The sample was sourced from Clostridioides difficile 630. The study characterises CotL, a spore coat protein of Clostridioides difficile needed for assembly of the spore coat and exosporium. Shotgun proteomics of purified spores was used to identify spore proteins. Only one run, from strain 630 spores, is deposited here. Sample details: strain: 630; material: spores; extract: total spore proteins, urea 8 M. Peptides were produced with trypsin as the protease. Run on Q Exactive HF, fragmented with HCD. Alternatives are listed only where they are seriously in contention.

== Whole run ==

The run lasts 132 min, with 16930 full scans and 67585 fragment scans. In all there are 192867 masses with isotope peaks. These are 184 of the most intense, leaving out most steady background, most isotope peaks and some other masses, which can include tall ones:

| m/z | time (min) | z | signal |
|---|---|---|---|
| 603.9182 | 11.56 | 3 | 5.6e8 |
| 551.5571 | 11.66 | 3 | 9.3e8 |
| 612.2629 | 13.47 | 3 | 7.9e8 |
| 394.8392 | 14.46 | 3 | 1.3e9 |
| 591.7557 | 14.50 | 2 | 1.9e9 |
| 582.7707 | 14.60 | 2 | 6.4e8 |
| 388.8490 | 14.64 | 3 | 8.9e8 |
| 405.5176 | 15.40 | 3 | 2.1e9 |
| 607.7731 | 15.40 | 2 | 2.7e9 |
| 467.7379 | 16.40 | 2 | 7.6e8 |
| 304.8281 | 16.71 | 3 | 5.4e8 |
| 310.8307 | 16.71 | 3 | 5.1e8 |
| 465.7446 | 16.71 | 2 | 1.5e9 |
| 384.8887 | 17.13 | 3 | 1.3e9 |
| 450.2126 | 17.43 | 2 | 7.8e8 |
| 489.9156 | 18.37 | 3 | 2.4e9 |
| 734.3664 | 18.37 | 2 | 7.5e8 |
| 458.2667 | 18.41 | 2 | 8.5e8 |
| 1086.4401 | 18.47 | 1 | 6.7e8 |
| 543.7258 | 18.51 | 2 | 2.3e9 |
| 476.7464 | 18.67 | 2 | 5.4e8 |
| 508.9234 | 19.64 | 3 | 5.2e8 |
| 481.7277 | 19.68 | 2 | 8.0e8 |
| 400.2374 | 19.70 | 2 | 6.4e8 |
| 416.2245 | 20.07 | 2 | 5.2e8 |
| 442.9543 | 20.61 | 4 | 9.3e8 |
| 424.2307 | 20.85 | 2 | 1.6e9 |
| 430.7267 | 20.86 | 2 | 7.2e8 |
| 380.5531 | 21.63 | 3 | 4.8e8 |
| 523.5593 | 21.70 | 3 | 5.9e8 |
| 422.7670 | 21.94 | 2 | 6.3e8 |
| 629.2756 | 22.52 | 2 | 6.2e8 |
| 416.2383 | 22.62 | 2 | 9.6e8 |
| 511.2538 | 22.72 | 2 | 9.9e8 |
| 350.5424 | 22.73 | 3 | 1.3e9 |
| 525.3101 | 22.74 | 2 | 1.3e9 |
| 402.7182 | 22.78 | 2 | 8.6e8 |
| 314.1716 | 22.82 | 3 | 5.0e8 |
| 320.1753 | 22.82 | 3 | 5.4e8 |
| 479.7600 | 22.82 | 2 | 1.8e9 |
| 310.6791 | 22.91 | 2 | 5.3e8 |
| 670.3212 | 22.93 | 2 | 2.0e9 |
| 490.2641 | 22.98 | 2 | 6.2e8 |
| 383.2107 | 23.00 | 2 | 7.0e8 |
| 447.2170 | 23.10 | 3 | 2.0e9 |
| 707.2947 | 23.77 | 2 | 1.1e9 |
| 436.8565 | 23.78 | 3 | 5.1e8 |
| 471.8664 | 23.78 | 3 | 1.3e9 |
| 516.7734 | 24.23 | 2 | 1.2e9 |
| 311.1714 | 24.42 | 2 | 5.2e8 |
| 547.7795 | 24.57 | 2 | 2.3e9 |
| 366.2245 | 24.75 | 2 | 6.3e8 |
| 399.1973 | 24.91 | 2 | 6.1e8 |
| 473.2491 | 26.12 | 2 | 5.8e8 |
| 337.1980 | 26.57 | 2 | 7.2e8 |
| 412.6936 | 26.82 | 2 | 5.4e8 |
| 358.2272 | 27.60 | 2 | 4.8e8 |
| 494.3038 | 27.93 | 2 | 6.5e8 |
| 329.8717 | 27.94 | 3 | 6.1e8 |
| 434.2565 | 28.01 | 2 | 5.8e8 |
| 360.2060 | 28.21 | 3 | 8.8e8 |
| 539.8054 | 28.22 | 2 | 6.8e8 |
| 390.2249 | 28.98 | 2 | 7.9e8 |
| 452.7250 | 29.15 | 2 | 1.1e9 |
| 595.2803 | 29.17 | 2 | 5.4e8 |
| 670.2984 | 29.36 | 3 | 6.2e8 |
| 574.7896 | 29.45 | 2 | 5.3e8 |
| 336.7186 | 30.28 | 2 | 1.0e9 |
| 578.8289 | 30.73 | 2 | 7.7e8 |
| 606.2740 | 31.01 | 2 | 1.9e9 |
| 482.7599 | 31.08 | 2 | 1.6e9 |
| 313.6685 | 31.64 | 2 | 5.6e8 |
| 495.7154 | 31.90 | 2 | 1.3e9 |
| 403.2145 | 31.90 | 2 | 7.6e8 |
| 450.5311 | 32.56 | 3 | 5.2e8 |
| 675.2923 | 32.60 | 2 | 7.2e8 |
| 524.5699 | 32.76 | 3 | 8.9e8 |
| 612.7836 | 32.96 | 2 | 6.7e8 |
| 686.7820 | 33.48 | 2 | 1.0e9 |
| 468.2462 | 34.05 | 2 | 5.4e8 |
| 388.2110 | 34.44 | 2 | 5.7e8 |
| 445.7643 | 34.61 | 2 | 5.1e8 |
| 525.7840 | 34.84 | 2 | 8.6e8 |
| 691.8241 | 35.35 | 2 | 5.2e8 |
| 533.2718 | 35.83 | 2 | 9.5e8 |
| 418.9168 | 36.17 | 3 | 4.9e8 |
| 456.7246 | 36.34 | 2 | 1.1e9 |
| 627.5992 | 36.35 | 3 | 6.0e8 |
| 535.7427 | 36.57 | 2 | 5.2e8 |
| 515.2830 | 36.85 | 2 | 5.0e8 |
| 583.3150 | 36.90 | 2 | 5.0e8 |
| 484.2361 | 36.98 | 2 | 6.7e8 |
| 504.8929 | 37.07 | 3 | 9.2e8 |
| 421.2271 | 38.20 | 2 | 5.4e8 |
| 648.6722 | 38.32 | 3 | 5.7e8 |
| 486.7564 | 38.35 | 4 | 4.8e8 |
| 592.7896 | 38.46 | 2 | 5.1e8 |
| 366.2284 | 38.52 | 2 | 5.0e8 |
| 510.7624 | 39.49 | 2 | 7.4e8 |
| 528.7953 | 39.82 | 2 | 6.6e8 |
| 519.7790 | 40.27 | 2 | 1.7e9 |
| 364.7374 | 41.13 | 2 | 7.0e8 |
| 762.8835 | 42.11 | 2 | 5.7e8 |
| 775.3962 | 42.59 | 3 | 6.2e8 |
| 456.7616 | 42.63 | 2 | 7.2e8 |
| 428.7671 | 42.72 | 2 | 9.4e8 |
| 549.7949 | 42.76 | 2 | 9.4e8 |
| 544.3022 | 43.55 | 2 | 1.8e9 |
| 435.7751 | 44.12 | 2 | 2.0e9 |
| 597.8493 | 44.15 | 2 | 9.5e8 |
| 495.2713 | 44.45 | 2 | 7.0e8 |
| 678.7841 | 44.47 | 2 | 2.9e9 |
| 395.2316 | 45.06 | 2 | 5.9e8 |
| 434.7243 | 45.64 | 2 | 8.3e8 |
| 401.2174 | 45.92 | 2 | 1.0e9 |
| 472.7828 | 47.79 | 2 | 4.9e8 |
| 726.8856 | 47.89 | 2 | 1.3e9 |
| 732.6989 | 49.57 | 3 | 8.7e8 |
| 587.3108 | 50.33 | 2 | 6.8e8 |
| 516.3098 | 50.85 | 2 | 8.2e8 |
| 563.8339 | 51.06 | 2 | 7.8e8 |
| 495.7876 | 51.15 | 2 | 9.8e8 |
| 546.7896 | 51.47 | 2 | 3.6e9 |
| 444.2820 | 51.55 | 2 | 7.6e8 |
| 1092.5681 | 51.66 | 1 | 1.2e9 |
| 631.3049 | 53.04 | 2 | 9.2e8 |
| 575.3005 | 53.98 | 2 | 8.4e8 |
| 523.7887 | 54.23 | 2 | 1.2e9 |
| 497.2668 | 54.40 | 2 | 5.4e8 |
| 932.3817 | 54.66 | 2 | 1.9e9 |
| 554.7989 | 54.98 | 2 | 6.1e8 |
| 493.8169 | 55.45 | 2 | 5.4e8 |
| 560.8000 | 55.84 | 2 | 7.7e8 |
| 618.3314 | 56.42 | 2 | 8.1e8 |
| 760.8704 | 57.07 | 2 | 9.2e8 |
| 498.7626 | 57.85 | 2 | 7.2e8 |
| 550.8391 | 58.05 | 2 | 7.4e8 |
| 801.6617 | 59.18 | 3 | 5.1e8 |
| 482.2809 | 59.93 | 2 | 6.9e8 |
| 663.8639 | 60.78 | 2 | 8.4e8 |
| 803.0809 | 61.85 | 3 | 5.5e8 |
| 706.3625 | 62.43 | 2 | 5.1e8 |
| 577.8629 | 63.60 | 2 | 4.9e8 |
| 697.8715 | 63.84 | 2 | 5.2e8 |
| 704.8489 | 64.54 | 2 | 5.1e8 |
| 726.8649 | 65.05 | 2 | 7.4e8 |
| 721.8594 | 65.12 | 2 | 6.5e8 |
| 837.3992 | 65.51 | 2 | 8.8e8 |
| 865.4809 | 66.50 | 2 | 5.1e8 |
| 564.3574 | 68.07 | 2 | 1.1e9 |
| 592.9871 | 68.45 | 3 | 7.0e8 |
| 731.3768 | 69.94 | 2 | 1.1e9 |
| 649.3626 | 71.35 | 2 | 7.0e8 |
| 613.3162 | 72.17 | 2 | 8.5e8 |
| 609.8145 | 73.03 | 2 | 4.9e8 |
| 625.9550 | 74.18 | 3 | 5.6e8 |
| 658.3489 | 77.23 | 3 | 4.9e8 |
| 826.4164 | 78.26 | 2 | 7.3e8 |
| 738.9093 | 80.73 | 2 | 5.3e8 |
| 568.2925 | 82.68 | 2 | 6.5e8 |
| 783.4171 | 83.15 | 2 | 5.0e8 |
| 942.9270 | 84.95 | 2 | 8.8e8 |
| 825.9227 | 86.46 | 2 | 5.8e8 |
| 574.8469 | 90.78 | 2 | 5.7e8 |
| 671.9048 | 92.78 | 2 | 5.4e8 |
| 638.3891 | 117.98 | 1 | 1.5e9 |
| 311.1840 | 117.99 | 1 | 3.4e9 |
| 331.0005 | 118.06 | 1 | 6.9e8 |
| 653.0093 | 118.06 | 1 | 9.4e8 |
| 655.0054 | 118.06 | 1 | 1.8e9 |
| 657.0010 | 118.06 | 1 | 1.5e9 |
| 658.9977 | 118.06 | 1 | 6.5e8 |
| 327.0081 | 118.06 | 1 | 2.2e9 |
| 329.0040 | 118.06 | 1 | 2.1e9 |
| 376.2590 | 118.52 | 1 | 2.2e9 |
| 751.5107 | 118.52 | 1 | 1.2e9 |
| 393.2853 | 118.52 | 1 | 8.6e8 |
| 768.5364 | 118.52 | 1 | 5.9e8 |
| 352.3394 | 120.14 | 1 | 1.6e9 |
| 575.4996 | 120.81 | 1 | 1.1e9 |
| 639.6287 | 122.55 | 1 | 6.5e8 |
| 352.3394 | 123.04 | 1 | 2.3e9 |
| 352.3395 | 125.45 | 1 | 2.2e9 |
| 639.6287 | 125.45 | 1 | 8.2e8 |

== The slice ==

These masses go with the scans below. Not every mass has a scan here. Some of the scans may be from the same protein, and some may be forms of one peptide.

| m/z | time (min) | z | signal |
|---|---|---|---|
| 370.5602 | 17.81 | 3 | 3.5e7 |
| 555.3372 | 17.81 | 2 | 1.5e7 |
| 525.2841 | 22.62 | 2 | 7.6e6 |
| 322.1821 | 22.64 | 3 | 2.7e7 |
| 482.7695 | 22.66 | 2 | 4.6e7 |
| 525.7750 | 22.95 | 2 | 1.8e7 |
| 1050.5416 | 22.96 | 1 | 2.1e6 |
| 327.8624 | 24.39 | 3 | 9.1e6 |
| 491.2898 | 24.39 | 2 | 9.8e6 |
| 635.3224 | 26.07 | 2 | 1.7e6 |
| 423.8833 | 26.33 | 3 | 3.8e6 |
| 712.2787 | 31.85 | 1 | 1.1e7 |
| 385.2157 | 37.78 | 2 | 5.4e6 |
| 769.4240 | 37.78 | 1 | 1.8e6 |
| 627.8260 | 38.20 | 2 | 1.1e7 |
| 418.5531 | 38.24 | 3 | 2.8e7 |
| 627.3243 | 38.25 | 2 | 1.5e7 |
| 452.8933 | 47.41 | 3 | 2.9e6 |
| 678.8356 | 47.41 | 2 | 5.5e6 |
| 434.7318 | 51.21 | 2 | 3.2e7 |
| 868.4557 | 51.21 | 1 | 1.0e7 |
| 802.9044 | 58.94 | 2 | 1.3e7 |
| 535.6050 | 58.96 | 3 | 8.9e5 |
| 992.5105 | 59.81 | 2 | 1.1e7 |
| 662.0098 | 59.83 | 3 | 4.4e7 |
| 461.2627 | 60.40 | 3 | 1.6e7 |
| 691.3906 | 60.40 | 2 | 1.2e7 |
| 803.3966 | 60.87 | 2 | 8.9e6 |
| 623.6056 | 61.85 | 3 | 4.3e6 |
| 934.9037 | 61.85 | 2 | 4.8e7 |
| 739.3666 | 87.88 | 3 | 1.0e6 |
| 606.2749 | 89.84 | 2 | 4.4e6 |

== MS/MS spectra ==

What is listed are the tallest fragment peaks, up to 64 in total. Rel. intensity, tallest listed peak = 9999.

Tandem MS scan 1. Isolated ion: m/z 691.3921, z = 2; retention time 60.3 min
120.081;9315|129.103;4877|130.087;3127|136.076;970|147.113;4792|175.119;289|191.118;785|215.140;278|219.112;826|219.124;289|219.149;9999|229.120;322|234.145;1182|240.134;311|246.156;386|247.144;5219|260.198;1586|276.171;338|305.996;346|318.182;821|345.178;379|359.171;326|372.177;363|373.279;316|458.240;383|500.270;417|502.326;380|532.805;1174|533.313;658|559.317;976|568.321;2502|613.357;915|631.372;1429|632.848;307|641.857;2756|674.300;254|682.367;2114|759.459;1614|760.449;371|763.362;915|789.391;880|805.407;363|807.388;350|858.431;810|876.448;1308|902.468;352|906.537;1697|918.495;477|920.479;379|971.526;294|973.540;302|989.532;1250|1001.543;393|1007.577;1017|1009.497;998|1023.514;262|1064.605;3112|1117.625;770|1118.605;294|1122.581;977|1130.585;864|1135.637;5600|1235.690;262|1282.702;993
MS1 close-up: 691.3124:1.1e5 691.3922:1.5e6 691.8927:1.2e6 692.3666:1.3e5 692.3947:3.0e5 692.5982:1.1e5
Fragment ions:
mz,ion
147.113,y1
260.198,y2
373.279,y3
502.326,y4
631.372,y5
759.459,y6
906.537,y7
1007.577,y8
1064.605,y9
532.805,y9++
1135.637,y10
568.321,y10++
1282.702,y11
641.857,y11++
247.144,b2
318.182,b3
1009.497,b9
1122.581,b10
129.103,y1-H2O
130.087,y1-NH3
613.357,y5-H2O
1117.625,y10-H2O
1118.605,y10-NH3
559.317,y10-H2O++
632.848,y11-H2O++
458.240,b5-H2O
219.149,a2
191.118,FA-CO internal
219.112,FA internal
276.171,FK internal
372.177,EEL internal
500.270,KEEL internal
120.081,immonium F
Proposed peptide: VFAGTFKEELLK
How sure: confident, 99%
Source protein: N-carbamoyl-L-amino acid hydrolase (CD630_20270, Q187Z4)

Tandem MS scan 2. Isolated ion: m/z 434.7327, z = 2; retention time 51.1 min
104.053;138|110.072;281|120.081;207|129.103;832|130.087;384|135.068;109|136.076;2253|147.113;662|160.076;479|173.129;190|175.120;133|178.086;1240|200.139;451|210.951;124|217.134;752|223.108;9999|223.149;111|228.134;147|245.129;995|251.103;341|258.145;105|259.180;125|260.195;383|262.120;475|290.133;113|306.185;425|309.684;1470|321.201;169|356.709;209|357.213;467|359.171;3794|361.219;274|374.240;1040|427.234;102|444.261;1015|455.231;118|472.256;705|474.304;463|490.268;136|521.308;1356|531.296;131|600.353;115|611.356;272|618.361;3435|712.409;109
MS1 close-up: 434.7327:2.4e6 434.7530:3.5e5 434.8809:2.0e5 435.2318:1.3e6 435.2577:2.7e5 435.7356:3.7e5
Fragment ions:
mz,ion
147.113,y1
260.195,y2
374.240,y3
521.308,y4
618.361,y5
309.684,y5++
251.103,b2
129.103,y1-H2O
130.087,y1-NH3
357.213,y3-NH3
223.108,a2
200.139,NI-CO internal
217.134,PF-CO internal
228.134,NI internal
245.129,PF internal
262.120,FN internal
359.171,PFN internal
472.256,PFNI internal
120.081,immonium F
136.076,immonium Y
Proposed peptide: SYPFNIK
How sure: probable, 90%
Source protein: N-carbamoyl-L-amino acid hydrolase (CD630_20270, Q187Z4)

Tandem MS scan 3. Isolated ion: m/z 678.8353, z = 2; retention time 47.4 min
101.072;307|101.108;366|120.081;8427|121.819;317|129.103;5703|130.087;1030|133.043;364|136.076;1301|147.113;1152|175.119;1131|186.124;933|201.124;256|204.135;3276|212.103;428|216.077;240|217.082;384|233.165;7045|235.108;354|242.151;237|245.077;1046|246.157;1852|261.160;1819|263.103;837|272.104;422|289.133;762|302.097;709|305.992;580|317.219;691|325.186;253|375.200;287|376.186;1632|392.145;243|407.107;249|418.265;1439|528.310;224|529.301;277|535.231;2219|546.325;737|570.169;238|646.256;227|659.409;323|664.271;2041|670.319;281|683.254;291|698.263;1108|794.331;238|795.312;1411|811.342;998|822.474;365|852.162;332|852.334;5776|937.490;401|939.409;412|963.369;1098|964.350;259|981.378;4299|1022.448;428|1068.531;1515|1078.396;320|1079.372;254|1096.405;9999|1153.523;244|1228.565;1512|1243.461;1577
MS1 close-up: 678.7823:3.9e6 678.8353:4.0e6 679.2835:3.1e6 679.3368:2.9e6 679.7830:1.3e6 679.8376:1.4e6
Fragment ions:
mz,ion
147.113,y1
204.135,y2
317.219,y3
418.265,y4
546.325,y5
659.409,y6
822.474,y7
937.490,y8
1068.531,y9
1228.565,y10
289.133,b2
698.263,b5
811.342,b6
939.409,b7
1153.523,b9
129.103,y1-H2O
130.087,y1-NH3
186.124,y2-H2O
528.310,y5-H2O
529.301,y5-NH3
272.104,b2-NH3
794.331,b6-NH3
1022.448,b8-H2O
101.108,a1
670.319,p-NH3++
407.107,C(+57.02)MD internal
570.169,C(+57.02)MDY internal
101.072,immonium Q
133.043,immonium C(cam)
136.076,immonium Y
Proposed peptide: KC(+57.02)MDYLQTLGK
How sure: confident, 99%
Source protein: N-carbamoyl-L-amino acid hydrolase (CD630_20270, Q187Z4)
Probably mixed in: LFDEGMEC(+57.02)EAR, charge 2, m/z 678.78; its peaks: y1 175.119, y2 246.157, b2 261.160, y3 375.200, b3 376.186, y4 535.231, y5 664.271, y6 795.312, y7 852.334, y8 981.378, y9 1096.405

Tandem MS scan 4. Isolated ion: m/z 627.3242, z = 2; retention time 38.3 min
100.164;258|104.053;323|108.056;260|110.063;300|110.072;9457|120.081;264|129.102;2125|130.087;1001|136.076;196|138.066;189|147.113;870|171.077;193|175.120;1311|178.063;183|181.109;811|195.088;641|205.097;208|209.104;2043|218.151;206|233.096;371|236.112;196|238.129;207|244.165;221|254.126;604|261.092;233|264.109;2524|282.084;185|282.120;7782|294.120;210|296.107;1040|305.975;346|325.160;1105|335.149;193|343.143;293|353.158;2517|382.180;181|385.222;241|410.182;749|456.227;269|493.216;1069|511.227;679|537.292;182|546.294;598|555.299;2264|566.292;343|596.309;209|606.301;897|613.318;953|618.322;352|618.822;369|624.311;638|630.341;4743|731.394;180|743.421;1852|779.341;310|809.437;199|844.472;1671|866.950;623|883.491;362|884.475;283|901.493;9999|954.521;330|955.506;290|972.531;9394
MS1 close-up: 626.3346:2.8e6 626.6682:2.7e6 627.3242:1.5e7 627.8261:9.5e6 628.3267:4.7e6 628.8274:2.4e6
Fragment ions:
mz,ion
175.120,y1
630.341,y5
743.421,y6
844.472,y7
901.493,y8
972.531,y9
555.299,y10++
282.120,b3
353.158,b4
410.182,b5
511.227,b6
624.311,b7
385.222,y3-NH3
613.318,y5-NH3
883.491,y8-H2O
884.475,y8-NH3
954.521,y9-H2O
955.506,y9-NH3
546.294,y10-H2O++
264.109,b3-H2O
335.149,b4-H2O
493.216,b6-H2O
606.301,b7-H2O
254.126,a3
325.160,a4
618.322,p-H2O++
181.109,HA-CO internal
195.088,GH internal
209.104,HA internal
343.143,PMN internal
456.227,LPMN internal
104.053,immonium M
110.072,immonium H
618.822,p-H2O++ isotope
Proposed peptide: SGHAGTLPMNIR
How sure: confident, 99%
Source protein: N-carbamoyl-L-amino acid hydrolase (CD630_20270, Q187Z4)

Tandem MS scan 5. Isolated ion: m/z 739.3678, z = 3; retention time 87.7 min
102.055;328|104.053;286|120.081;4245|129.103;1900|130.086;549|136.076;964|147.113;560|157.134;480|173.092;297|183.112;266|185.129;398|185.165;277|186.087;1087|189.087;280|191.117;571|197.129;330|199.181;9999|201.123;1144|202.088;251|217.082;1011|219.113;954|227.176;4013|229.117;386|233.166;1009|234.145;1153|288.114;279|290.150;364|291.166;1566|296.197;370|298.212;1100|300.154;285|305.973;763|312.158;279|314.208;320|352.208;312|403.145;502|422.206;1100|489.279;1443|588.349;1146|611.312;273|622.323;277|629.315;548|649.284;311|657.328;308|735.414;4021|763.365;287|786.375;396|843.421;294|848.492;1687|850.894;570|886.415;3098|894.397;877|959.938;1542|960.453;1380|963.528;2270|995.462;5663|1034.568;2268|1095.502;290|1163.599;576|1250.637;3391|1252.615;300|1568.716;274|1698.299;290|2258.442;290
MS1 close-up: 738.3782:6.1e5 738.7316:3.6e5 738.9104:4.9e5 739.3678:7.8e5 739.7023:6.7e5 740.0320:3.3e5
Fragment ions:
mz,ion
147.113,y1
234.145,y2
291.166,y3
422.206,y4
622.323,y6
657.328,y12++
786.375,y14++
850.894,y15++
886.415,y16++
959.938,y17++
995.462,y18++
227.176,b2
298.212,b3
960.453,b9
129.103,y1-H2O
130.086,y1-NH3
199.181,a2
157.134,IA-CO internal
183.112,SL-H2O internal
185.129,IA internal
189.087,TS internal
191.117,AF-CO internal
201.123,SL internal
219.113,AF internal
290.150,AFA internal
102.055,immonium E
104.053,immonium M
120.081,immonium F
Proposed peptide: LIAFAEEEGTRFETSLMGSK
How sure: confident, 99%
Source protein: N-carbamoyl-L-amino acid hydrolase (CD630_20270, Q187Z4)
Probably mixed in: LLSEADIFVTNVR, charge 2, m/z 738.90; its peaks: b3 314.208, y4 489.279, y5 588.349, b6 629.315, y6 735.414, y7 848.492, y8 963.528, y9 1034.568, y10 1163.599, y11 1250.637

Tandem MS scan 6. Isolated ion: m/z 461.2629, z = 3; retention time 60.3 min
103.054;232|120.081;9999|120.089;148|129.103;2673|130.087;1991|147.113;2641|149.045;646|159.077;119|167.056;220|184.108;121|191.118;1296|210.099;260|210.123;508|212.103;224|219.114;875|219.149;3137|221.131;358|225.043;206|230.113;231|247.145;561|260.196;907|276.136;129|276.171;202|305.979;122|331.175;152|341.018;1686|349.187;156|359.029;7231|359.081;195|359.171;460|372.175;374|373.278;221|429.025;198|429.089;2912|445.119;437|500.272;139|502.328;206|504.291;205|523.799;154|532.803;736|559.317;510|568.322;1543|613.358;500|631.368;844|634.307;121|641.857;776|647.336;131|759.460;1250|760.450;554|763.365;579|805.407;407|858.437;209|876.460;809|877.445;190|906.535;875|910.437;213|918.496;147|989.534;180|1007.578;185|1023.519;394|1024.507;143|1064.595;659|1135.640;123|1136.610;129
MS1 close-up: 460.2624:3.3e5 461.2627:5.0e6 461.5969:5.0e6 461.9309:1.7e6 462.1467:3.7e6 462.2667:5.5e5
Same neutral mass as scan 1, at another charge and at about the same time. The peaks in common include that scan's y6, y7, y8, y9, y9++, y10, y10++ and y11++.
Fragment ions:
mz,ion
147.113,y1
260.196,y2
373.278,y3
502.328,y4
631.368,y5
759.460,y6
906.535,y7
1007.578,y8
504.291,y8++
1064.595,y9
532.803,y9++
1135.640,y10
568.322,y10++
641.857,y11++
247.145,b2
129.103,y1-H2O
130.087,y1-NH3
613.358,y5-H2O
523.799,y9-H2O++
559.317,y10-H2O++
219.149,a2
159.077,GT internal
191.118,FA-CO internal
212.103,AGT-H2O internal
219.114,FA internal
230.113,AGT internal
276.136,FAG internal
276.171,FK internal
372.175,EEL internal
500.272,KEEL internal
120.081,immonium F
Proposed peptide: VFAGTFKEELLK
How sure: confident, 99%
Source protein: N-carbamoyl-L-amino acid hydrolase (CD630_20270, Q187Z4)

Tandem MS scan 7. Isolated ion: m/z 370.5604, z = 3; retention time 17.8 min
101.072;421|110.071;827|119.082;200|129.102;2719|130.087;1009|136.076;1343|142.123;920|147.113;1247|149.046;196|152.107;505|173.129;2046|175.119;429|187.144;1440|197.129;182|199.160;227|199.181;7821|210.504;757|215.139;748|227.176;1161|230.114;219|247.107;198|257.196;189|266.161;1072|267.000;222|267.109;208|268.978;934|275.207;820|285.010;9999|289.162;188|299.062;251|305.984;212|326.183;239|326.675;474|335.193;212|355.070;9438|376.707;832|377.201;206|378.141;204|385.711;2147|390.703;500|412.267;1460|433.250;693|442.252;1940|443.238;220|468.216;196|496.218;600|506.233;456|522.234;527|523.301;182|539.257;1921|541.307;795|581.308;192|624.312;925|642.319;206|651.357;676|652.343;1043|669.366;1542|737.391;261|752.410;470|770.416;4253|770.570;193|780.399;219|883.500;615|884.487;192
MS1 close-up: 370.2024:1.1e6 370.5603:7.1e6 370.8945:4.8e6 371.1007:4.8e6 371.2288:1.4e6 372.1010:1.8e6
Fragment ions:
mz,ion
147.113,y1
275.207,y2
412.267,y3
541.307,y4
669.366,y5
770.416,y6
385.711,y6++
883.500,y7
442.252,y7++
227.176,b2
129.102,y1-H2O
130.087,y1-NH3
257.196,y2-H2O
523.301,y4-H2O
651.357,y5-H2O
652.343,y5-NH3
326.183,y5-H2O++
326.675,y5-NH3++
752.410,y6-H2O
376.707,y6-H2O++
377.201,y6-NH3++
433.250,y7-H2O++
199.181,a2
187.144,LT-CO internal
197.129,LT-H2O internal
215.139,LT internal
230.114,TQ internal
266.161,HK internal
267.109,EH internal
496.218,TQEH internal
101.072,immonium Q
110.071,immonium H
Proposed peptide: LILTQEHKK
How sure: confident, 99%
Source protein: N-carbamoyl-L-amino acid hydrolase (CD630_20270, Q187Z4)

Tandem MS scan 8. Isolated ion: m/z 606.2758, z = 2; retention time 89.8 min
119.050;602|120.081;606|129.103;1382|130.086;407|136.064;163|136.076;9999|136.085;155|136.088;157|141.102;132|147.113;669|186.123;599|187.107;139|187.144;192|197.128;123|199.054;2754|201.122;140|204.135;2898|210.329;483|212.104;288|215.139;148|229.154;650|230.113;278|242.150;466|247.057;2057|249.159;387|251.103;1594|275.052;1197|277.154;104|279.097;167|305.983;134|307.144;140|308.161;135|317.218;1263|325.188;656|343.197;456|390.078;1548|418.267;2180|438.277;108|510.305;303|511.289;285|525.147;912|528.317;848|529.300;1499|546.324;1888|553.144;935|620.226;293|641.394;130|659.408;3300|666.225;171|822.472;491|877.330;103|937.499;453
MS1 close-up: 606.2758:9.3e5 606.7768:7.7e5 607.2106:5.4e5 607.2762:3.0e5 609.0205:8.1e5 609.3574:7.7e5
Against scan 3, the neutral mass is about 145.12 Da lighter. Shared peaks include that scan's y1, y2, y3, y4, y5, y6, y7 and y8. Shifted by that mass: that scan's b5 to 553.144 (b4 here), b6 to 666.225 (b5 here).
Fragment ions:
mz,ion
147.113,y1
204.135,y2
317.218,y3
418.267,y4
546.324,y5
659.408,y6
822.472,y7
937.499,y8
275.052,b2
390.078,b3
553.144,b4
666.225,b5
129.103,y1-H2O
130.086,y1-NH3
186.123,y2-H2O
187.107,y2-NH3
528.317,y5-H2O
529.300,y5-NH3
641.394,y6-H2O
877.330,b7-H2O
247.057,a2
525.147,a4
187.144,TL-CO internal
197.128,TL-H2O internal
212.104,QT-H2O internal
215.139,TL internal
230.113,QT internal
242.150,LQ internal
249.159,YL-CO internal
251.103,DY-CO internal
277.154,YL internal
279.097,DY internal
325.188,LQT-H2O internal
343.197,LQT internal
136.076,immonium Y
Proposed peptide: C(+39.99)MDYLQTLGK
How sure: likely, 75%
Alternatives: anything else - unlikely, 25%
Source protein: N-carbamoyl-L-amino acid hydrolase (CD630_20270, Q187Z4), if the peptide is right

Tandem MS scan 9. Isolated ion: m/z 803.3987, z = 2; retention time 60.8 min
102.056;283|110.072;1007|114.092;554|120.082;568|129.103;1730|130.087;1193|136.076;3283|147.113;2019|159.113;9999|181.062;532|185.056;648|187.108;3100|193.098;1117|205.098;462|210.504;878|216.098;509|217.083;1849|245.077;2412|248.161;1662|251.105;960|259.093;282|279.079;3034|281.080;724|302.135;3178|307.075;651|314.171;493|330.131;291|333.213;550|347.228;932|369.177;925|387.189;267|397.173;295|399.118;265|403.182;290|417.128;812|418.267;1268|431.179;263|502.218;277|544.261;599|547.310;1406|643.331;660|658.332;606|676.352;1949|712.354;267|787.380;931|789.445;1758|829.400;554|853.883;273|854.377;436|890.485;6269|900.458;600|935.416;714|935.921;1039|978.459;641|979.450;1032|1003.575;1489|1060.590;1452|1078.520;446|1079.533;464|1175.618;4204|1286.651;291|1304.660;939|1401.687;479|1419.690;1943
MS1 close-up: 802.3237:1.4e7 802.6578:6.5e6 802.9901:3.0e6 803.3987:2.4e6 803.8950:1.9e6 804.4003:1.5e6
Fragment ions:
mz,ion
147.113,y1
248.161,y2
347.228,y3
418.267,y4
547.310,y5
676.352,y6
890.485,y8
1003.575,y9
1060.590,y10
1175.618,y11
1304.660,y12
1419.690,y13
187.108,b2
302.135,b3
431.179,b4
129.103,y1-H2O
130.087,y1-NH3
1286.651,y12-H2O
1401.687,y13-H2O
159.113,a2
403.182,a4
217.083,DE-CO internal
245.077,DE internal
259.093,EE internal
330.131,EEA internal
387.189,N(+0.98)GIT internal
417.128,DEN(+0.98)G internal
102.056,immonium E
Proposed peptide: SVDEN(+0.98)GITLEEAVTK
How sure: confident, 99%
Source protein: N-carbamoyl-L-amino acid hydrolase (CD630_20270, Q187Z4)

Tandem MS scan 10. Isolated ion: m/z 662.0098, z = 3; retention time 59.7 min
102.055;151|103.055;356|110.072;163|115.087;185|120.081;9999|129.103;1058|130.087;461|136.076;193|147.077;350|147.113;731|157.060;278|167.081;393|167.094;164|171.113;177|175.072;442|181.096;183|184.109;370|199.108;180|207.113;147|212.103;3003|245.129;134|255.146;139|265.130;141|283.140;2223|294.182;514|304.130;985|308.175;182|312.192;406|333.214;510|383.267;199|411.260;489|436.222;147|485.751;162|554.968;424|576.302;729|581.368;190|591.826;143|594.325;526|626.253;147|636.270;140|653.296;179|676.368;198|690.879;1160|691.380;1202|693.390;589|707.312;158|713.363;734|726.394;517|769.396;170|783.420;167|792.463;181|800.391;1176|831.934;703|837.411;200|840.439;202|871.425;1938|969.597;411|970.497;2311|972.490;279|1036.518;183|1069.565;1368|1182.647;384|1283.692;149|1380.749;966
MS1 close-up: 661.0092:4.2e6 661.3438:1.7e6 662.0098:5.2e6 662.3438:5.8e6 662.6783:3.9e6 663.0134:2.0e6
Fragment ions:
mz,ion
147.113,y1
333.214,y3
576.302,y5
713.363,y6
800.391,y7
871.425,y8
436.222,y8++
970.497,y9
485.751,y9++
1069.565,y10
1182.647,y11
591.826,y11++
1283.692,y12
1380.749,y13
690.879,y13++
726.394,y14++
783.420,y15++
554.968,y16+++
175.072,b2
129.103,y1-H2O
130.087,y1-NH3
157.060,b2-H2O
304.130,b3-H2O
147.077,a2
171.113,VA internal
181.096,PT-H2O internal
184.109,PN-CO internal
199.108,PT internal
212.103,PN internal
245.129,FP internal
283.140,PNA internal
294.182,PTL-H2O internal
312.192,PTL internal
383.267,LVVA internal
411.260,PTLV internal
581.368,PTLVVA internal
594.325,PNAPTL internal
110.072,immonium H
120.081,immonium F
691.380,y13++ isotope
Proposed peptide: SSFPNAPTLVVASHQDSVK
How sure: confident, 99%
Source protein: N-carbamoyl-L-amino acid hydrolase (CD630_20270, Q187Z4)

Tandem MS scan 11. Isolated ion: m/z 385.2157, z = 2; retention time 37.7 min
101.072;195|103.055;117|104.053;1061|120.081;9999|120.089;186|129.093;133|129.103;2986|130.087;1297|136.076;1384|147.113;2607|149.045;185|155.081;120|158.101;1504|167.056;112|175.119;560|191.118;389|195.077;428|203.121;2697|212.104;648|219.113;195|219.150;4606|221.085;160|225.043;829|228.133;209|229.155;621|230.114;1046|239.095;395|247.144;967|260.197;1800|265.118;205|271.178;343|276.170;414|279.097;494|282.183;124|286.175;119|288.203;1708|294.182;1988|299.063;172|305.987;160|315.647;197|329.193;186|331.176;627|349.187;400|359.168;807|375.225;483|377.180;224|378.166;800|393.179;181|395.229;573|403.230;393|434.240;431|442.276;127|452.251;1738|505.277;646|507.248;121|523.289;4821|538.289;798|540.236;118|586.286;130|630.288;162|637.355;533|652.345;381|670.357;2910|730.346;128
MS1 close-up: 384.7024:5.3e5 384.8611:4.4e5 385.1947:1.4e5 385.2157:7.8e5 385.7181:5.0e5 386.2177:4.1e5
Against scan 6, this peptide measures about 612.35 Da lighter. The peaks in common include that scan's b2 and y1. Shifted by that mass: scan 6's y7 to 294.182 (y2 here), y8 to 395.229 (y3 here), y9 to 452.251 (y4 here), y10 to 523.289 (y5 here).
Fragment ions:
mz,ion
147.113,y1
294.182,y2
395.229,y3
452.251,y4
523.289,y5
670.357,y6
247.144,b2
129.103,y1-H2O
130.087,y1-NH3
276.170,y2-H2O
434.240,y4-H2O
505.277,y5-H2O
652.345,y6-H2O
219.150,a2
191.118,FA-CO internal
212.104,AGT-H2O internal
219.113,FA internal
230.114,AGT internal
377.180,FAGT internal
120.081,immonium F
Proposed peptide: VFAGTFK
How sure: confident, 99%
Source protein: N-carbamoyl-L-amino acid hydrolase (CD630_20270, Q187Z4)

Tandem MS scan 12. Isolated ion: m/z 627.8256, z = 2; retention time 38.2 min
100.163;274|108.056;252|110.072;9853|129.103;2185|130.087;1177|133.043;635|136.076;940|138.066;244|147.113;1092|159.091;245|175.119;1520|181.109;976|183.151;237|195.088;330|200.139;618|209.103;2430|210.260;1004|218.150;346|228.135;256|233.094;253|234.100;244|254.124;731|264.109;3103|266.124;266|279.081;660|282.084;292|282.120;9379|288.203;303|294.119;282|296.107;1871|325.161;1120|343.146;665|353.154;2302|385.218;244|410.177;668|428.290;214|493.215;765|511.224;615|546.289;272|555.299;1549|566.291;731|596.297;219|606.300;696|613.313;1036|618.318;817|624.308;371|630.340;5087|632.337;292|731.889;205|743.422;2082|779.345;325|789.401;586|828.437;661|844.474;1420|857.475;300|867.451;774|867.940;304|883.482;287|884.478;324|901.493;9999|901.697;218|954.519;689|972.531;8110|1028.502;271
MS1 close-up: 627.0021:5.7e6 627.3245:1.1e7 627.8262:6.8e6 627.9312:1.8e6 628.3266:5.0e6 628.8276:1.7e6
Fragment ions:
mz,ion
175.119,y1
288.203,y2
630.340,y5
743.422,y6
844.474,y7
901.493,y8
972.531,y9
555.299,y10++
282.120,b3
353.154,b4
410.177,b5
511.224,b6
624.308,b7
385.218,y3-NH3
613.313,y5-NH3
883.482,y8-H2O
954.519,y9-H2O
546.289,y10-H2O++
264.109,b3-H2O
493.215,b6-H2O
606.300,b7-H2O
254.124,a3
325.161,a4
618.318,p-H2O++
181.109,HA-CO internal
195.088,GH internal
200.139,NI-CO internal
209.103,HA internal
228.135,NI internal
266.124,GHA internal
343.146,PMN internal
110.072,immonium H
884.478,y8-H2O isotope
Proposed peptide: SGHAGTLPMNIR selected as M+1
How sure: confident, 99%
Source protein: N-carbamoyl-L-amino acid hydrolase (CD630_20270, Q187Z4)

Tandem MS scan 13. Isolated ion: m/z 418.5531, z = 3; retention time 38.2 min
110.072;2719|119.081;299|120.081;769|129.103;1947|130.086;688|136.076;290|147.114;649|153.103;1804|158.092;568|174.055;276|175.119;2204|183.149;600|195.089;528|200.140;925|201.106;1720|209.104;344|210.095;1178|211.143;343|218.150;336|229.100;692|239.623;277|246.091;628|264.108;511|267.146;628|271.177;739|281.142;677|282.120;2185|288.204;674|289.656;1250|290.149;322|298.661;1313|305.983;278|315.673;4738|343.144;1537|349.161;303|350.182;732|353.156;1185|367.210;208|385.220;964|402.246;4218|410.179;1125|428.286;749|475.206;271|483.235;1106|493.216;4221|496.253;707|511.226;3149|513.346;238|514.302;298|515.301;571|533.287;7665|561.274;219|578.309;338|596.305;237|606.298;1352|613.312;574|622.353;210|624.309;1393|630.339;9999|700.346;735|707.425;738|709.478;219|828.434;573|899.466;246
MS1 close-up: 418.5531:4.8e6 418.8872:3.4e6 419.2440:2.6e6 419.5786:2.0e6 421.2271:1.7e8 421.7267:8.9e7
The same neutral mass as scan 4, at another charge and at about the same time. Recurring here: scan 4's b3, b4, b5, b6, b7, y1 and y5.
Fragment ions:
mz,ion
175.119,y1
288.204,y2
402.246,y3
533.287,y4
267.146,y4++
630.339,y5
315.673,y5++
282.120,b3
353.156,b4
410.179,b5
511.226,b6
624.309,b7
158.092,y1-NH3
271.177,y2-NH3
385.220,y3-NH3
613.312,y5-NH3
264.108,b3-H2O
493.216,b6-H2O
606.298,b7-H2O
483.235,a6
183.149,LP-CO internal
195.089,GH internal
201.106,PM-CO internal
209.104,HA internal
211.143,LP internal
229.100,PM internal
246.091,MN internal
343.144,PMN internal
110.072,immonium H
Proposed peptide: SGHAGTLPMNIR
How sure: confident, 99%
Source protein: N-carbamoyl-L-amino acid hydrolase (CD630_20270, Q187Z4)

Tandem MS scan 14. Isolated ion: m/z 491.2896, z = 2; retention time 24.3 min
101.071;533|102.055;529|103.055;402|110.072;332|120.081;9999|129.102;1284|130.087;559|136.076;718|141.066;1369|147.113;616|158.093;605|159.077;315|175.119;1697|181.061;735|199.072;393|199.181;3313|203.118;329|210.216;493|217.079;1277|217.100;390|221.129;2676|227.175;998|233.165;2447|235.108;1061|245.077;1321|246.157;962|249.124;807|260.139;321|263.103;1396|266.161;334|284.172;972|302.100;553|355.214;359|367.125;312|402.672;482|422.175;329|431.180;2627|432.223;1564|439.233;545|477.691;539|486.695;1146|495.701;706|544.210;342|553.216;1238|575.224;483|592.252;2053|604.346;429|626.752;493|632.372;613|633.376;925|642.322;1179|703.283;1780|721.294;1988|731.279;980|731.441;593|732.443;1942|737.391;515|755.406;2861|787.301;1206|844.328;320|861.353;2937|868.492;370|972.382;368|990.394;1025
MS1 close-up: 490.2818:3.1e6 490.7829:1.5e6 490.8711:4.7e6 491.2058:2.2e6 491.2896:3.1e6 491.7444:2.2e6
Compared with scan 7, the neutral mass is about 128.09 Da lighter. Shared peaks include scan 7's b2 and y1. Moved by the same mass: scan 7's y3 to 284.172 (y2 here), y6 to 642.322 (y5 here), y7 to 755.406 (y6 here).
Fragment ions:
mz,ion
147.113,y1
284.172,y2
642.322,y5
755.406,y6
868.492,y7
227.175,b2
129.102,y1-H2O
130.087,y1-NH3
266.161,y2-H2O
737.391,y6-H2O
199.181,a2
101.071,immonium Q
102.055,immonium E
110.072,immonium H
Proposed peptide: LILTQEHK
How sure: confident, 99%
Source protein: N-carbamoyl-L-amino acid hydrolase (CD630_20270, Q187Z4)

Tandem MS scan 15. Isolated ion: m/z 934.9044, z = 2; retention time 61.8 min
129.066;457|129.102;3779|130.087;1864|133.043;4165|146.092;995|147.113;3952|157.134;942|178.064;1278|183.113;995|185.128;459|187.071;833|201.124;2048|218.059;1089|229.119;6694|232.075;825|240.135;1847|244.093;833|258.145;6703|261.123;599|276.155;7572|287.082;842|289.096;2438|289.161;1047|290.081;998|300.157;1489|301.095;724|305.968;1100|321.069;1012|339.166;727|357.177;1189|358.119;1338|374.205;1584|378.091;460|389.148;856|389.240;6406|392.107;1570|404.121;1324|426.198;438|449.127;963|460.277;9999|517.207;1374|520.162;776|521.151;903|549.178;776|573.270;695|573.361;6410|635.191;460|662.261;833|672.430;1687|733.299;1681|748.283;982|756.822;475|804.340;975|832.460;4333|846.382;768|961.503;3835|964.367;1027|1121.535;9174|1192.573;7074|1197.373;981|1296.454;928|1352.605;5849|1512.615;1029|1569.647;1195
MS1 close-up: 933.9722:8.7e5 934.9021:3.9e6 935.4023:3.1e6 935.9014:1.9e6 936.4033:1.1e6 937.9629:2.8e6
Fragment ions:
mz,ion
147.113,y1
276.155,y2
389.240,y3
460.277,y4
573.361,y5
672.430,y6
832.460,y7
961.503,y8
1121.535,y9
1192.573,y10
1352.605,y11
756.822,y12++
1569.647,y13
229.119,b2
300.157,b3
357.177,b4
517.207,b5
748.283,b7
1197.373,b10
1296.454,b11
129.102,y1-H2O
130.087,y1-NH3
258.145,y2-H2O
339.166,b4-H2O
201.124,a2
129.066,AG internal
157.134,LA-CO internal
185.128,LA internal
187.071,DA internal
218.059,GC(+57.02) internal
232.075,C(+57.02)A internal
244.093,DAG internal
289.096,AGC(+57.02) internal
290.081,C(+57.02)E internal
321.069,C(+57.02)C(+57.02) internal
378.091,GC(+57.02)C(+57.02) internal
389.148,EC(+57.02)V internal
392.107,C(+57.02)C(+57.02)A internal
404.121,DAGC(+57.02) internal
449.127,AGC(+57.02)C(+57.02) internal
521.151,C(+57.02)AC(+57.02)E internal
549.178,C(+57.02)EC(+57.02)V internal
133.043,immonium C(cam)
Proposed peptide: LDAGC(+57.02)C(+57.02)AC(+57.02)EC(+57.02)VLAIEK
How sure: confident, 99%
Source protein: N-carbamoyl-L-amino acid hydrolase (CD630_20270, Q187Z4)

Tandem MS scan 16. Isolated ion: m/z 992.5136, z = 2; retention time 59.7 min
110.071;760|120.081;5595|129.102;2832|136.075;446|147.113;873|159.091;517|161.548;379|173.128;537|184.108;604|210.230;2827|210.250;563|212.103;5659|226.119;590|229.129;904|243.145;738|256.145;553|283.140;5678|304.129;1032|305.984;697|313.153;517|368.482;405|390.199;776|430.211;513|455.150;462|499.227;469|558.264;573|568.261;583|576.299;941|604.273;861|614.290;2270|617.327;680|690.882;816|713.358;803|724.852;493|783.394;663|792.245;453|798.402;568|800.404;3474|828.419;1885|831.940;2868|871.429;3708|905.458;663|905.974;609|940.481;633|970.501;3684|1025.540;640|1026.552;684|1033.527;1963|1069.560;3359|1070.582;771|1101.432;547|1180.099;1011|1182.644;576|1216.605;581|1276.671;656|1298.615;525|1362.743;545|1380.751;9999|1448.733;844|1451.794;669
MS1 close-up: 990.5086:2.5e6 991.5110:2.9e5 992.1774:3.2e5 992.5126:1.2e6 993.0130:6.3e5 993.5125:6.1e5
Same neutral mass as scan 10, at another charge and at about the same time. Shared peaks include that scan's y6, y7, y8, y9, y10, y11, y13 and y13++.
Fragment ions:
mz,ion
147.113,y1
576.299,y5
713.358,y6
800.404,y7
871.429,y8
970.501,y9
1069.560,y10
1182.644,y11
1380.751,y13
690.882,y13++
1451.794,y14
831.940,y16++
604.273,b6
129.102,y1-H2O
1362.743,y13-H2O
940.481,y18-NH3++
304.129,b3-H2O
184.108,PN-CO internal
212.103,PN internal
283.140,PNA internal
430.211,FPNA internal
110.071,immonium H
120.081,immonium F
Proposed peptide: SSFPNAPTLVVASHQDSVK
How sure: confident, 99%
Source protein: N-carbamoyl-L-amino acid hydrolase (CD630_20270, Q187Z4)

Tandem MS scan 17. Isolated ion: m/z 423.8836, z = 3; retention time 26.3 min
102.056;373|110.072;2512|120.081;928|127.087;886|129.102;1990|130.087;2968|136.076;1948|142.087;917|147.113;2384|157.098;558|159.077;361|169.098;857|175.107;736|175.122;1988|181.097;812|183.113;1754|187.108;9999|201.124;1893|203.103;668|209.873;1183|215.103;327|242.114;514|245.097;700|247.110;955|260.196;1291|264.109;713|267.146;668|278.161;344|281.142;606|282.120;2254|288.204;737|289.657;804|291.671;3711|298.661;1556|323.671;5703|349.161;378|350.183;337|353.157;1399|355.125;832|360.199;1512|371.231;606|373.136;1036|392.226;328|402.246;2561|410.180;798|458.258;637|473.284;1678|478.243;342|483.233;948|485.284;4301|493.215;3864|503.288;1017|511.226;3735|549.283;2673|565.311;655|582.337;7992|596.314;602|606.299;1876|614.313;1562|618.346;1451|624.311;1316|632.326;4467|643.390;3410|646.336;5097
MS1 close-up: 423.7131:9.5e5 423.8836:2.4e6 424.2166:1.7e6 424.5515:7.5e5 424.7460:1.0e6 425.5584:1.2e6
Relative to scan 13, the neutral mass is about 15.99 Da heavier. The peaks in common include scan 13's b3, b4, b5, b6, b7, y1, y2 and y3. Moved by the same mass, divided by the ion's charge: that scan's y4 to 549.283, y5 to 646.336, y5++ to 323.671.
Fragment ions:
mz,ion
175.122,y1
288.204,y2
402.246,y3
549.283,y4
646.336,y5
323.671,y5++
282.120,b3
353.157,b4
410.180,b5
511.226,b6
624.311,b7
485.284,y4-CH4SO
582.337,y5-CH4SO
291.671,y5-CH4SO++
264.109,b3-H2O
493.215,b6-H2O
247.110,b6-H2O++
606.299,b7-H2O
483.233,a6
596.314,a7
110.072,immonium H
Proposed peptide: SGHAGTLPM(+15.99)NIR
How sure: confident, 99%
Source protein: N-carbamoyl-L-amino acid hydrolase (CD630_20270, Q187Z4)

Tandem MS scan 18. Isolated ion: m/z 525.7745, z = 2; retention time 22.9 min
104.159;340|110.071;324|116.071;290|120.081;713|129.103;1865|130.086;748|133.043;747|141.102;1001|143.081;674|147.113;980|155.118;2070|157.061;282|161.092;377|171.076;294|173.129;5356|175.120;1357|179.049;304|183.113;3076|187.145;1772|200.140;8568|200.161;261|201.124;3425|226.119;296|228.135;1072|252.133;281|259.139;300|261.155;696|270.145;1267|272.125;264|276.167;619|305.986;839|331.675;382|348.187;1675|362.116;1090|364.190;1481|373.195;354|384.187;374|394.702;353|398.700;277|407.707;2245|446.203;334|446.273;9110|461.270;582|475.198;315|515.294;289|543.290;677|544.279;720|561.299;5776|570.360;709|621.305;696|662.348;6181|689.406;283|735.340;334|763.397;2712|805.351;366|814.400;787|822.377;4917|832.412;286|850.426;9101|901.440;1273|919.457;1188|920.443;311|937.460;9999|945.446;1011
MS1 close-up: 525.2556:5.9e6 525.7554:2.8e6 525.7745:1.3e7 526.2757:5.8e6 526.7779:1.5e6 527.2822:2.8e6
Fragment ions:
mz,ion
175.120,y1
276.167,y2
446.273,y4
561.299,y5
662.348,y6
331.675,y6++
763.397,y7
850.426,y8
937.460,y9
201.124,b2
259.139,y2-NH3
543.290,y5-H2O
544.279,y5-NH3
373.195,y7-H2O++
832.412,y8-H2O
919.457,y9-H2O
920.443,y9-NH3
183.113,b2-H2O
270.145,b3-H2O
173.129,a2
Proposed peptide: ISSTTN(+0.98)GLTR
How sure: confident, 99%
Source protein: N-carbamoyl-L-amino acid hydrolase (CD630_20270, Q187Z4)

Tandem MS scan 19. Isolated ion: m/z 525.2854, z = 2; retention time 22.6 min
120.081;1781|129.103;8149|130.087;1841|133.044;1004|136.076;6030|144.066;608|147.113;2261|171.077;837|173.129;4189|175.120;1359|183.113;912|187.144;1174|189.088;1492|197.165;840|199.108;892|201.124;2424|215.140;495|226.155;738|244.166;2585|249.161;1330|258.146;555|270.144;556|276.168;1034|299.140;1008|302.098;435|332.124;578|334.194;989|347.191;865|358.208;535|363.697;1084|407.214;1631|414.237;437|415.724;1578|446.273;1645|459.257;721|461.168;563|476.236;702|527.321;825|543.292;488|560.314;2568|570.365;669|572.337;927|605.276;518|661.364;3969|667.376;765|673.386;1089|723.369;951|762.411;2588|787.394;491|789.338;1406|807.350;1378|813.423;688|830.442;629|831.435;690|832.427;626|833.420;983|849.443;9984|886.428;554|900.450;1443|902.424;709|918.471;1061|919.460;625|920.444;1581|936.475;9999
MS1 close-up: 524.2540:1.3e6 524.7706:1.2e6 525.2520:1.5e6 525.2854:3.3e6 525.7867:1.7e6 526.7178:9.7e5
Compared with scan 18, this peptide measures about 0.98 Da lighter. Recurring here: scan 18's b2, y1, y2 and y4. Shifted by that mass: scan 18's y5 to 560.314, y6 to 661.364, y7 to 762.411, y8 to 849.443, y9 to 936.475.
Fragment ions:
mz,ion
175.120,y1
276.168,y2
446.273,y4
560.314,y5
661.364,y6
762.411,y7
849.443,y8
936.475,y9
201.124,b2
543.292,y5-NH3
831.435,y8-H2O
918.471,y9-H2O
183.113,b2-H2O
270.144,b3-H2O
173.129,a2
171.077,ST-H2O internal
187.144,LT-CO internal
189.088,ST internal
215.140,LT internal
Proposed peptide: ISSTTNGLTR
How sure: confident, 99%
Source protein: N-carbamoyl-L-amino acid hydrolase (CD630_20270, Q187Z4)

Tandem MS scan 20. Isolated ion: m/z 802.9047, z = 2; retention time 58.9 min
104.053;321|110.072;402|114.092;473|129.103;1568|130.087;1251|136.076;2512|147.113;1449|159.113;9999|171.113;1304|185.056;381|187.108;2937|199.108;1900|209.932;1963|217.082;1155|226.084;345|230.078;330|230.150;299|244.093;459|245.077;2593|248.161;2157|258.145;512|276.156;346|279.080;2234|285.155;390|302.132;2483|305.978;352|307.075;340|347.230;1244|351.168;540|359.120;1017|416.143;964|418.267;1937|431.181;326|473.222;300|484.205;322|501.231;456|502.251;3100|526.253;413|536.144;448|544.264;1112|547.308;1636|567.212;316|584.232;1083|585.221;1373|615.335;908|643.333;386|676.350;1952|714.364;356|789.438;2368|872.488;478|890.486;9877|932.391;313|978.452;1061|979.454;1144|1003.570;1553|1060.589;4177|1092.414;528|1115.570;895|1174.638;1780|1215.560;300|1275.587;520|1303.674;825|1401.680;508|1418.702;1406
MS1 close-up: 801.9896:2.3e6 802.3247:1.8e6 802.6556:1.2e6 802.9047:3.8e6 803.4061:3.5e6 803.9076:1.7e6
Against scan 9, this peptide measures about 0.99 Da lighter. Shared peaks include that scan's y2, y3, y4, y5, y6, y8, y9 and y10. Moved by the same mass: scan 9's y11 to 1174.638, y12 to 1303.674, y13 to 1418.702.
Fragment ions:
mz,ion
147.113,y1
248.161,y2
347.230,y3
418.267,y4
547.308,y5
676.350,y6
789.438,y7
890.486,y8
1003.570,y9
1060.589,y10
1174.638,y11
1303.674,y12
1418.702,y13
187.108,b2
302.132,b3
431.181,b4
129.103,y1-H2O
130.087,y1-NH3
230.150,y2-H2O
643.333,y12-H2O++
1401.680,y13-NH3
584.232,b6-H2O
585.221,b6-NH3
159.113,a2
171.113,GI internal
217.082,DE-CO internal
226.084,EN-H2O internal
244.093,EN internal
245.077,DE internal
285.155,NGI internal
359.120,DEN internal
416.143,DENG internal
473.222,TLEE internal
Proposed peptide: SVDENGITLEEAVTK
How sure: confident, 99%
Source protein: N-carbamoyl-L-amino acid hydrolase (CD630_20270, Q187Z4)

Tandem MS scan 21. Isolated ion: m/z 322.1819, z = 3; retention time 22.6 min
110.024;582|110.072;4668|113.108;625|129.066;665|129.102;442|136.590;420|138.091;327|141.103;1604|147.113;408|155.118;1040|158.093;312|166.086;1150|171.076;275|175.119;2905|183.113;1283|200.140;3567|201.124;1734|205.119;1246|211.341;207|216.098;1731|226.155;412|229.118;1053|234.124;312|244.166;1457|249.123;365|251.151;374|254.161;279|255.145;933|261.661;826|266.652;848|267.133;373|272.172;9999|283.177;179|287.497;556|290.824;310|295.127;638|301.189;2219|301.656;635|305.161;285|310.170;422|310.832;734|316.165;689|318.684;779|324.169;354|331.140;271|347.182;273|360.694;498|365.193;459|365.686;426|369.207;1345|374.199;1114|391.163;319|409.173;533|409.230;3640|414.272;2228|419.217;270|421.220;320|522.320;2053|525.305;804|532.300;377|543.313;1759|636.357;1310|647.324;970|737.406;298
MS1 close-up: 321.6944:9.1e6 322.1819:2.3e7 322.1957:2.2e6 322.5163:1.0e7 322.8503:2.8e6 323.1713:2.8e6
Fragment ions:
mz,ion
175.119,y1
272.172,y2
136.590,y2++
409.230,y3
205.119,y3++
522.320,y4
261.661,y4++
636.357,y5
318.684,y5++
737.406,y6
369.207,y6++
158.093,y1-NH3
254.161,y2-H2O
255.145,y2-NH3
310.170,y5-NH3++
360.694,y6-NH3++
200.140,a2
301.189,a3
216.098,TN internal
251.151,LH internal
365.193,NLH internal
110.072,immonium H
Proposed peptide: NLTNLHPR
How sure: confident, 99%
Source protein: N-carbamoyl-L-amino acid hydrolase (CD630_20270, Q187Z4)

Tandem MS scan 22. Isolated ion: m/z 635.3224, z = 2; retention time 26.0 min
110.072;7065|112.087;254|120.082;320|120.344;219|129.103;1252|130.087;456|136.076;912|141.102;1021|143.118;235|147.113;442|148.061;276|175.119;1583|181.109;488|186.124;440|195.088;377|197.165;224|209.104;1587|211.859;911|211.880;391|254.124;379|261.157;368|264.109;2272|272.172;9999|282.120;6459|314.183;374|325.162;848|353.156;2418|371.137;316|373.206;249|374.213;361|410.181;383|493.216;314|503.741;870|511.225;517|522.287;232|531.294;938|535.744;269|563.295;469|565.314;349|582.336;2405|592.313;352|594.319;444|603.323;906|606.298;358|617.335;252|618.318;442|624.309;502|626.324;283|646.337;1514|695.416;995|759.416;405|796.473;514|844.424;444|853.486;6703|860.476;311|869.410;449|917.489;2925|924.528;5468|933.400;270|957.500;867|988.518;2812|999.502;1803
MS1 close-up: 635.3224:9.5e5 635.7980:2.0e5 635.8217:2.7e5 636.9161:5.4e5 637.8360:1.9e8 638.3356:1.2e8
The same neutral mass as scan 17, at another charge and at about the same time. Recurring here: that scan's b3, b4, b5, b6, b7, y1 and y5.
Fragment ions:
mz,ion
175.119,y1
646.337,y5
759.416,y6
860.476,y7
917.489,y8
988.518,y9
563.295,y10++
282.120,b3
353.156,b4
410.181,b5
511.225,b6
624.309,b7
582.336,y5-CH4SO
695.416,y6-CH4SO
796.473,y7-CH4SO
853.486,y8-CH4SO
924.528,y9-CH4SO
531.294,y10-CH4SO++
264.109,b3-H2O
493.216,b6-H2O
606.298,b7-H2O
254.124,a3
325.162,a4
603.323,p-CH4SO++
626.324,p-H2O++
110.072,immonium H
112.087,immonium R-NH3
Proposed peptide: SGHAGTLPM(+15.99)NIR
How sure: confident, 99%
Source protein: N-carbamoyl-L-amino acid hydrolase (CD630_20270, Q187Z4)

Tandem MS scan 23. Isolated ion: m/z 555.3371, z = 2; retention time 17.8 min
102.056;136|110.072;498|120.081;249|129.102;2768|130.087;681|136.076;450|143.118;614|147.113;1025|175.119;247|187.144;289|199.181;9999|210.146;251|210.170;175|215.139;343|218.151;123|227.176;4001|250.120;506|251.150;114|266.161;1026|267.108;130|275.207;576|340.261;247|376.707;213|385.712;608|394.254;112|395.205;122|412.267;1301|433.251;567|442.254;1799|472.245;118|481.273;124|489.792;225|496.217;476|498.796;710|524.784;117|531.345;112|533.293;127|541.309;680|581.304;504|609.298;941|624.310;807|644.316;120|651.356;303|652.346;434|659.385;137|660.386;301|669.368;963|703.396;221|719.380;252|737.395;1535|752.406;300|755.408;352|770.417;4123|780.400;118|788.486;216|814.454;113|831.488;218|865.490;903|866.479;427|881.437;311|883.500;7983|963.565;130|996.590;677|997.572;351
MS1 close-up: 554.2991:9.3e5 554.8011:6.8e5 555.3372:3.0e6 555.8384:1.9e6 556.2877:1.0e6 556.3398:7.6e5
The same neutral mass as scan 7, at another charge and at about the same time. The peaks in common include scan 7's y2, y3, y4, y5, y6, y6++, y7 and y7++.
Fragment ions:
mz,ion
147.113,y1
275.207,y2
412.267,y3
541.309,y4
669.368,y5
770.417,y6
385.712,y6++
883.500,y7
442.254,y7++
996.590,y8
498.796,y8++
227.176,b2
340.261,b3
963.565,b8
129.102,y1-H2O
130.087,y1-NH3
394.254,y3-H2O
651.356,y5-H2O
652.346,y5-NH3
752.406,y6-H2O
376.707,y6-H2O++
865.490,y7-H2O
866.479,y7-NH3
433.251,y7-H2O++
489.792,y8-H2O++
199.181,a2
187.144,LT-CO internal
215.139,LT internal
266.161,HK internal
267.108,EH internal
395.205,EHK internal
496.217,TQEH internal
102.056,immonium E
110.072,immonium H
Proposed peptide: LILTQEHKK
How sure: confident, 99%
Source protein: N-carbamoyl-L-amino acid hydrolase (CD630_20270, Q187Z4)

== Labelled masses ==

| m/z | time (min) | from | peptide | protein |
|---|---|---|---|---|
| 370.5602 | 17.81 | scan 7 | LILTQEHKK | N-carbamoyl-L-amino acid hydrolase (Q187Z4) |
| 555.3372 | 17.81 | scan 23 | LILTQEHKK | N-carbamoyl-L-amino acid hydrolase (Q187Z4) |
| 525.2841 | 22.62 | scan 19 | ISSTTNGLTR | N-carbamoyl-L-amino acid hydrolase (Q187Z4) |
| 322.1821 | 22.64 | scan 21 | NLTNLHPR | N-carbamoyl-L-amino acid hydrolase (Q187Z4) |
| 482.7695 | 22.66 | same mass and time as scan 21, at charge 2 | NLTNLHPR | N-carbamoyl-L-amino acid hydrolase (Q187Z4) |
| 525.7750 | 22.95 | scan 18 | ISSTTN(+0.98)GLTR | N-carbamoyl-L-amino acid hydrolase (Q187Z4) |
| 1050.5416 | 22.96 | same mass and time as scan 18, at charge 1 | ISSTTN(+0.98)GLTR | N-carbamoyl-L-amino acid hydrolase (Q187Z4) |
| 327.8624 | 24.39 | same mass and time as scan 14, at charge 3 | LILTQEHK | N-carbamoyl-L-amino acid hydrolase (Q187Z4) |
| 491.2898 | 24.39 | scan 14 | LILTQEHK | N-carbamoyl-L-amino acid hydrolase (Q187Z4) |
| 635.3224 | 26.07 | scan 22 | SGHAGTLPM(+15.99)NIR | N-carbamoyl-L-amino acid hydrolase (Q187Z4) |
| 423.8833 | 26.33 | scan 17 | SGHAGTLPM(+15.99)NIR | N-carbamoyl-L-amino acid hydrolase (Q187Z4) |
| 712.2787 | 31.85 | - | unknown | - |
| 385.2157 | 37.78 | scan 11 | VFAGTFK | N-carbamoyl-L-amino acid hydrolase (Q187Z4) |
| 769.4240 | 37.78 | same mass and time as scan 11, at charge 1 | VFAGTFK | N-carbamoyl-L-amino acid hydrolase (Q187Z4) |
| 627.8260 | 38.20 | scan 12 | SGHAGTLPMNIR selected as M+1 | N-carbamoyl-L-amino acid hydrolase (Q187Z4) |
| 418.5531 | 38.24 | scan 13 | SGHAGTLPMNIR | N-carbamoyl-L-amino acid hydrolase (Q187Z4) |
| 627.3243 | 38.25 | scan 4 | SGHAGTLPMNIR | N-carbamoyl-L-amino acid hydrolase (Q187Z4) |
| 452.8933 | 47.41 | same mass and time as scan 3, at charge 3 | KC(+57.02)MDYLQTLGK | N-carbamoyl-L-amino acid hydrolase (Q187Z4) |
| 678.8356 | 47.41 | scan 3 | KC(+57.02)MDYLQTLGK | N-carbamoyl-L-amino acid hydrolase (Q187Z4) |
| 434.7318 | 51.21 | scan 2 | SYPFNIK | N-carbamoyl-L-amino acid hydrolase (Q187Z4) |
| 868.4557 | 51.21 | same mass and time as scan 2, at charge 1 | SYPFNIK | N-carbamoyl-L-amino acid hydrolase (Q187Z4) |
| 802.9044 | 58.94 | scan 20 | SVDENGITLEEAVTK | N-carbamoyl-L-amino acid hydrolase (Q187Z4) |
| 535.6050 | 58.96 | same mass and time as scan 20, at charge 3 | SVDENGITLEEAVTK | N-carbamoyl-L-amino acid hydrolase (Q187Z4) |
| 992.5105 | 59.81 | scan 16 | SSFPNAPTLVVASHQDSVK | N-carbamoyl-L-amino acid hydrolase (Q187Z4) |
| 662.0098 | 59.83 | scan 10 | SSFPNAPTLVVASHQDSVK | N-carbamoyl-L-amino acid hydrolase (Q187Z4) |
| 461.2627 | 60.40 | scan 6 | VFAGTFKEELLK | N-carbamoyl-L-amino acid hydrolase (Q187Z4) |
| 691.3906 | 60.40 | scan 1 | VFAGTFKEELLK | N-carbamoyl-L-amino acid hydrolase (Q187Z4) |
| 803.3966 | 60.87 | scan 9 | SVDEN(+0.98)GITLEEAVTK | N-carbamoyl-L-amino acid hydrolase (Q187Z4) |
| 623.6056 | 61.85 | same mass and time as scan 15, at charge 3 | LDAGC(+57.02)C(+57.02)AC(+57.02)EC(+57.02)VLAIEK | N-carbamoyl-L-amino acid hydrolase (Q187Z4) |
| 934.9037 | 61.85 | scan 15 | LDAGC(+57.02)C(+57.02)AC(+57.02)EC(+57.02)VLAIEK | N-carbamoyl-L-amino acid hydrolase (Q187Z4) |
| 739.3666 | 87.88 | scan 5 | LIAFAEEEGTRFETSLMGSK | N-carbamoyl-L-amino acid hydrolase (Q187Z4) |
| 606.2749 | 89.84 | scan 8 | C(+39.99)MDYLQTLGK (uncertain) | N-carbamoyl-L-amino acid hydrolase (Q187Z4), if the peptide is right |

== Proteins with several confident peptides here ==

- Scans 1, 2, 3, 4, 5, 6, 7, 9, 10, 11, 12, 13, 14, 15, 16, 17, 18, 19, 20, 21, 22 and 23: 13 peptides of N-carbamoyl-L-amino acid hydrolase (CD630_20270, Q187Z4). These scans cover residues 5-34, 64-82, 109-162, 169-176 and 220-247 of its 405 residues. Scan 8 may belong here too.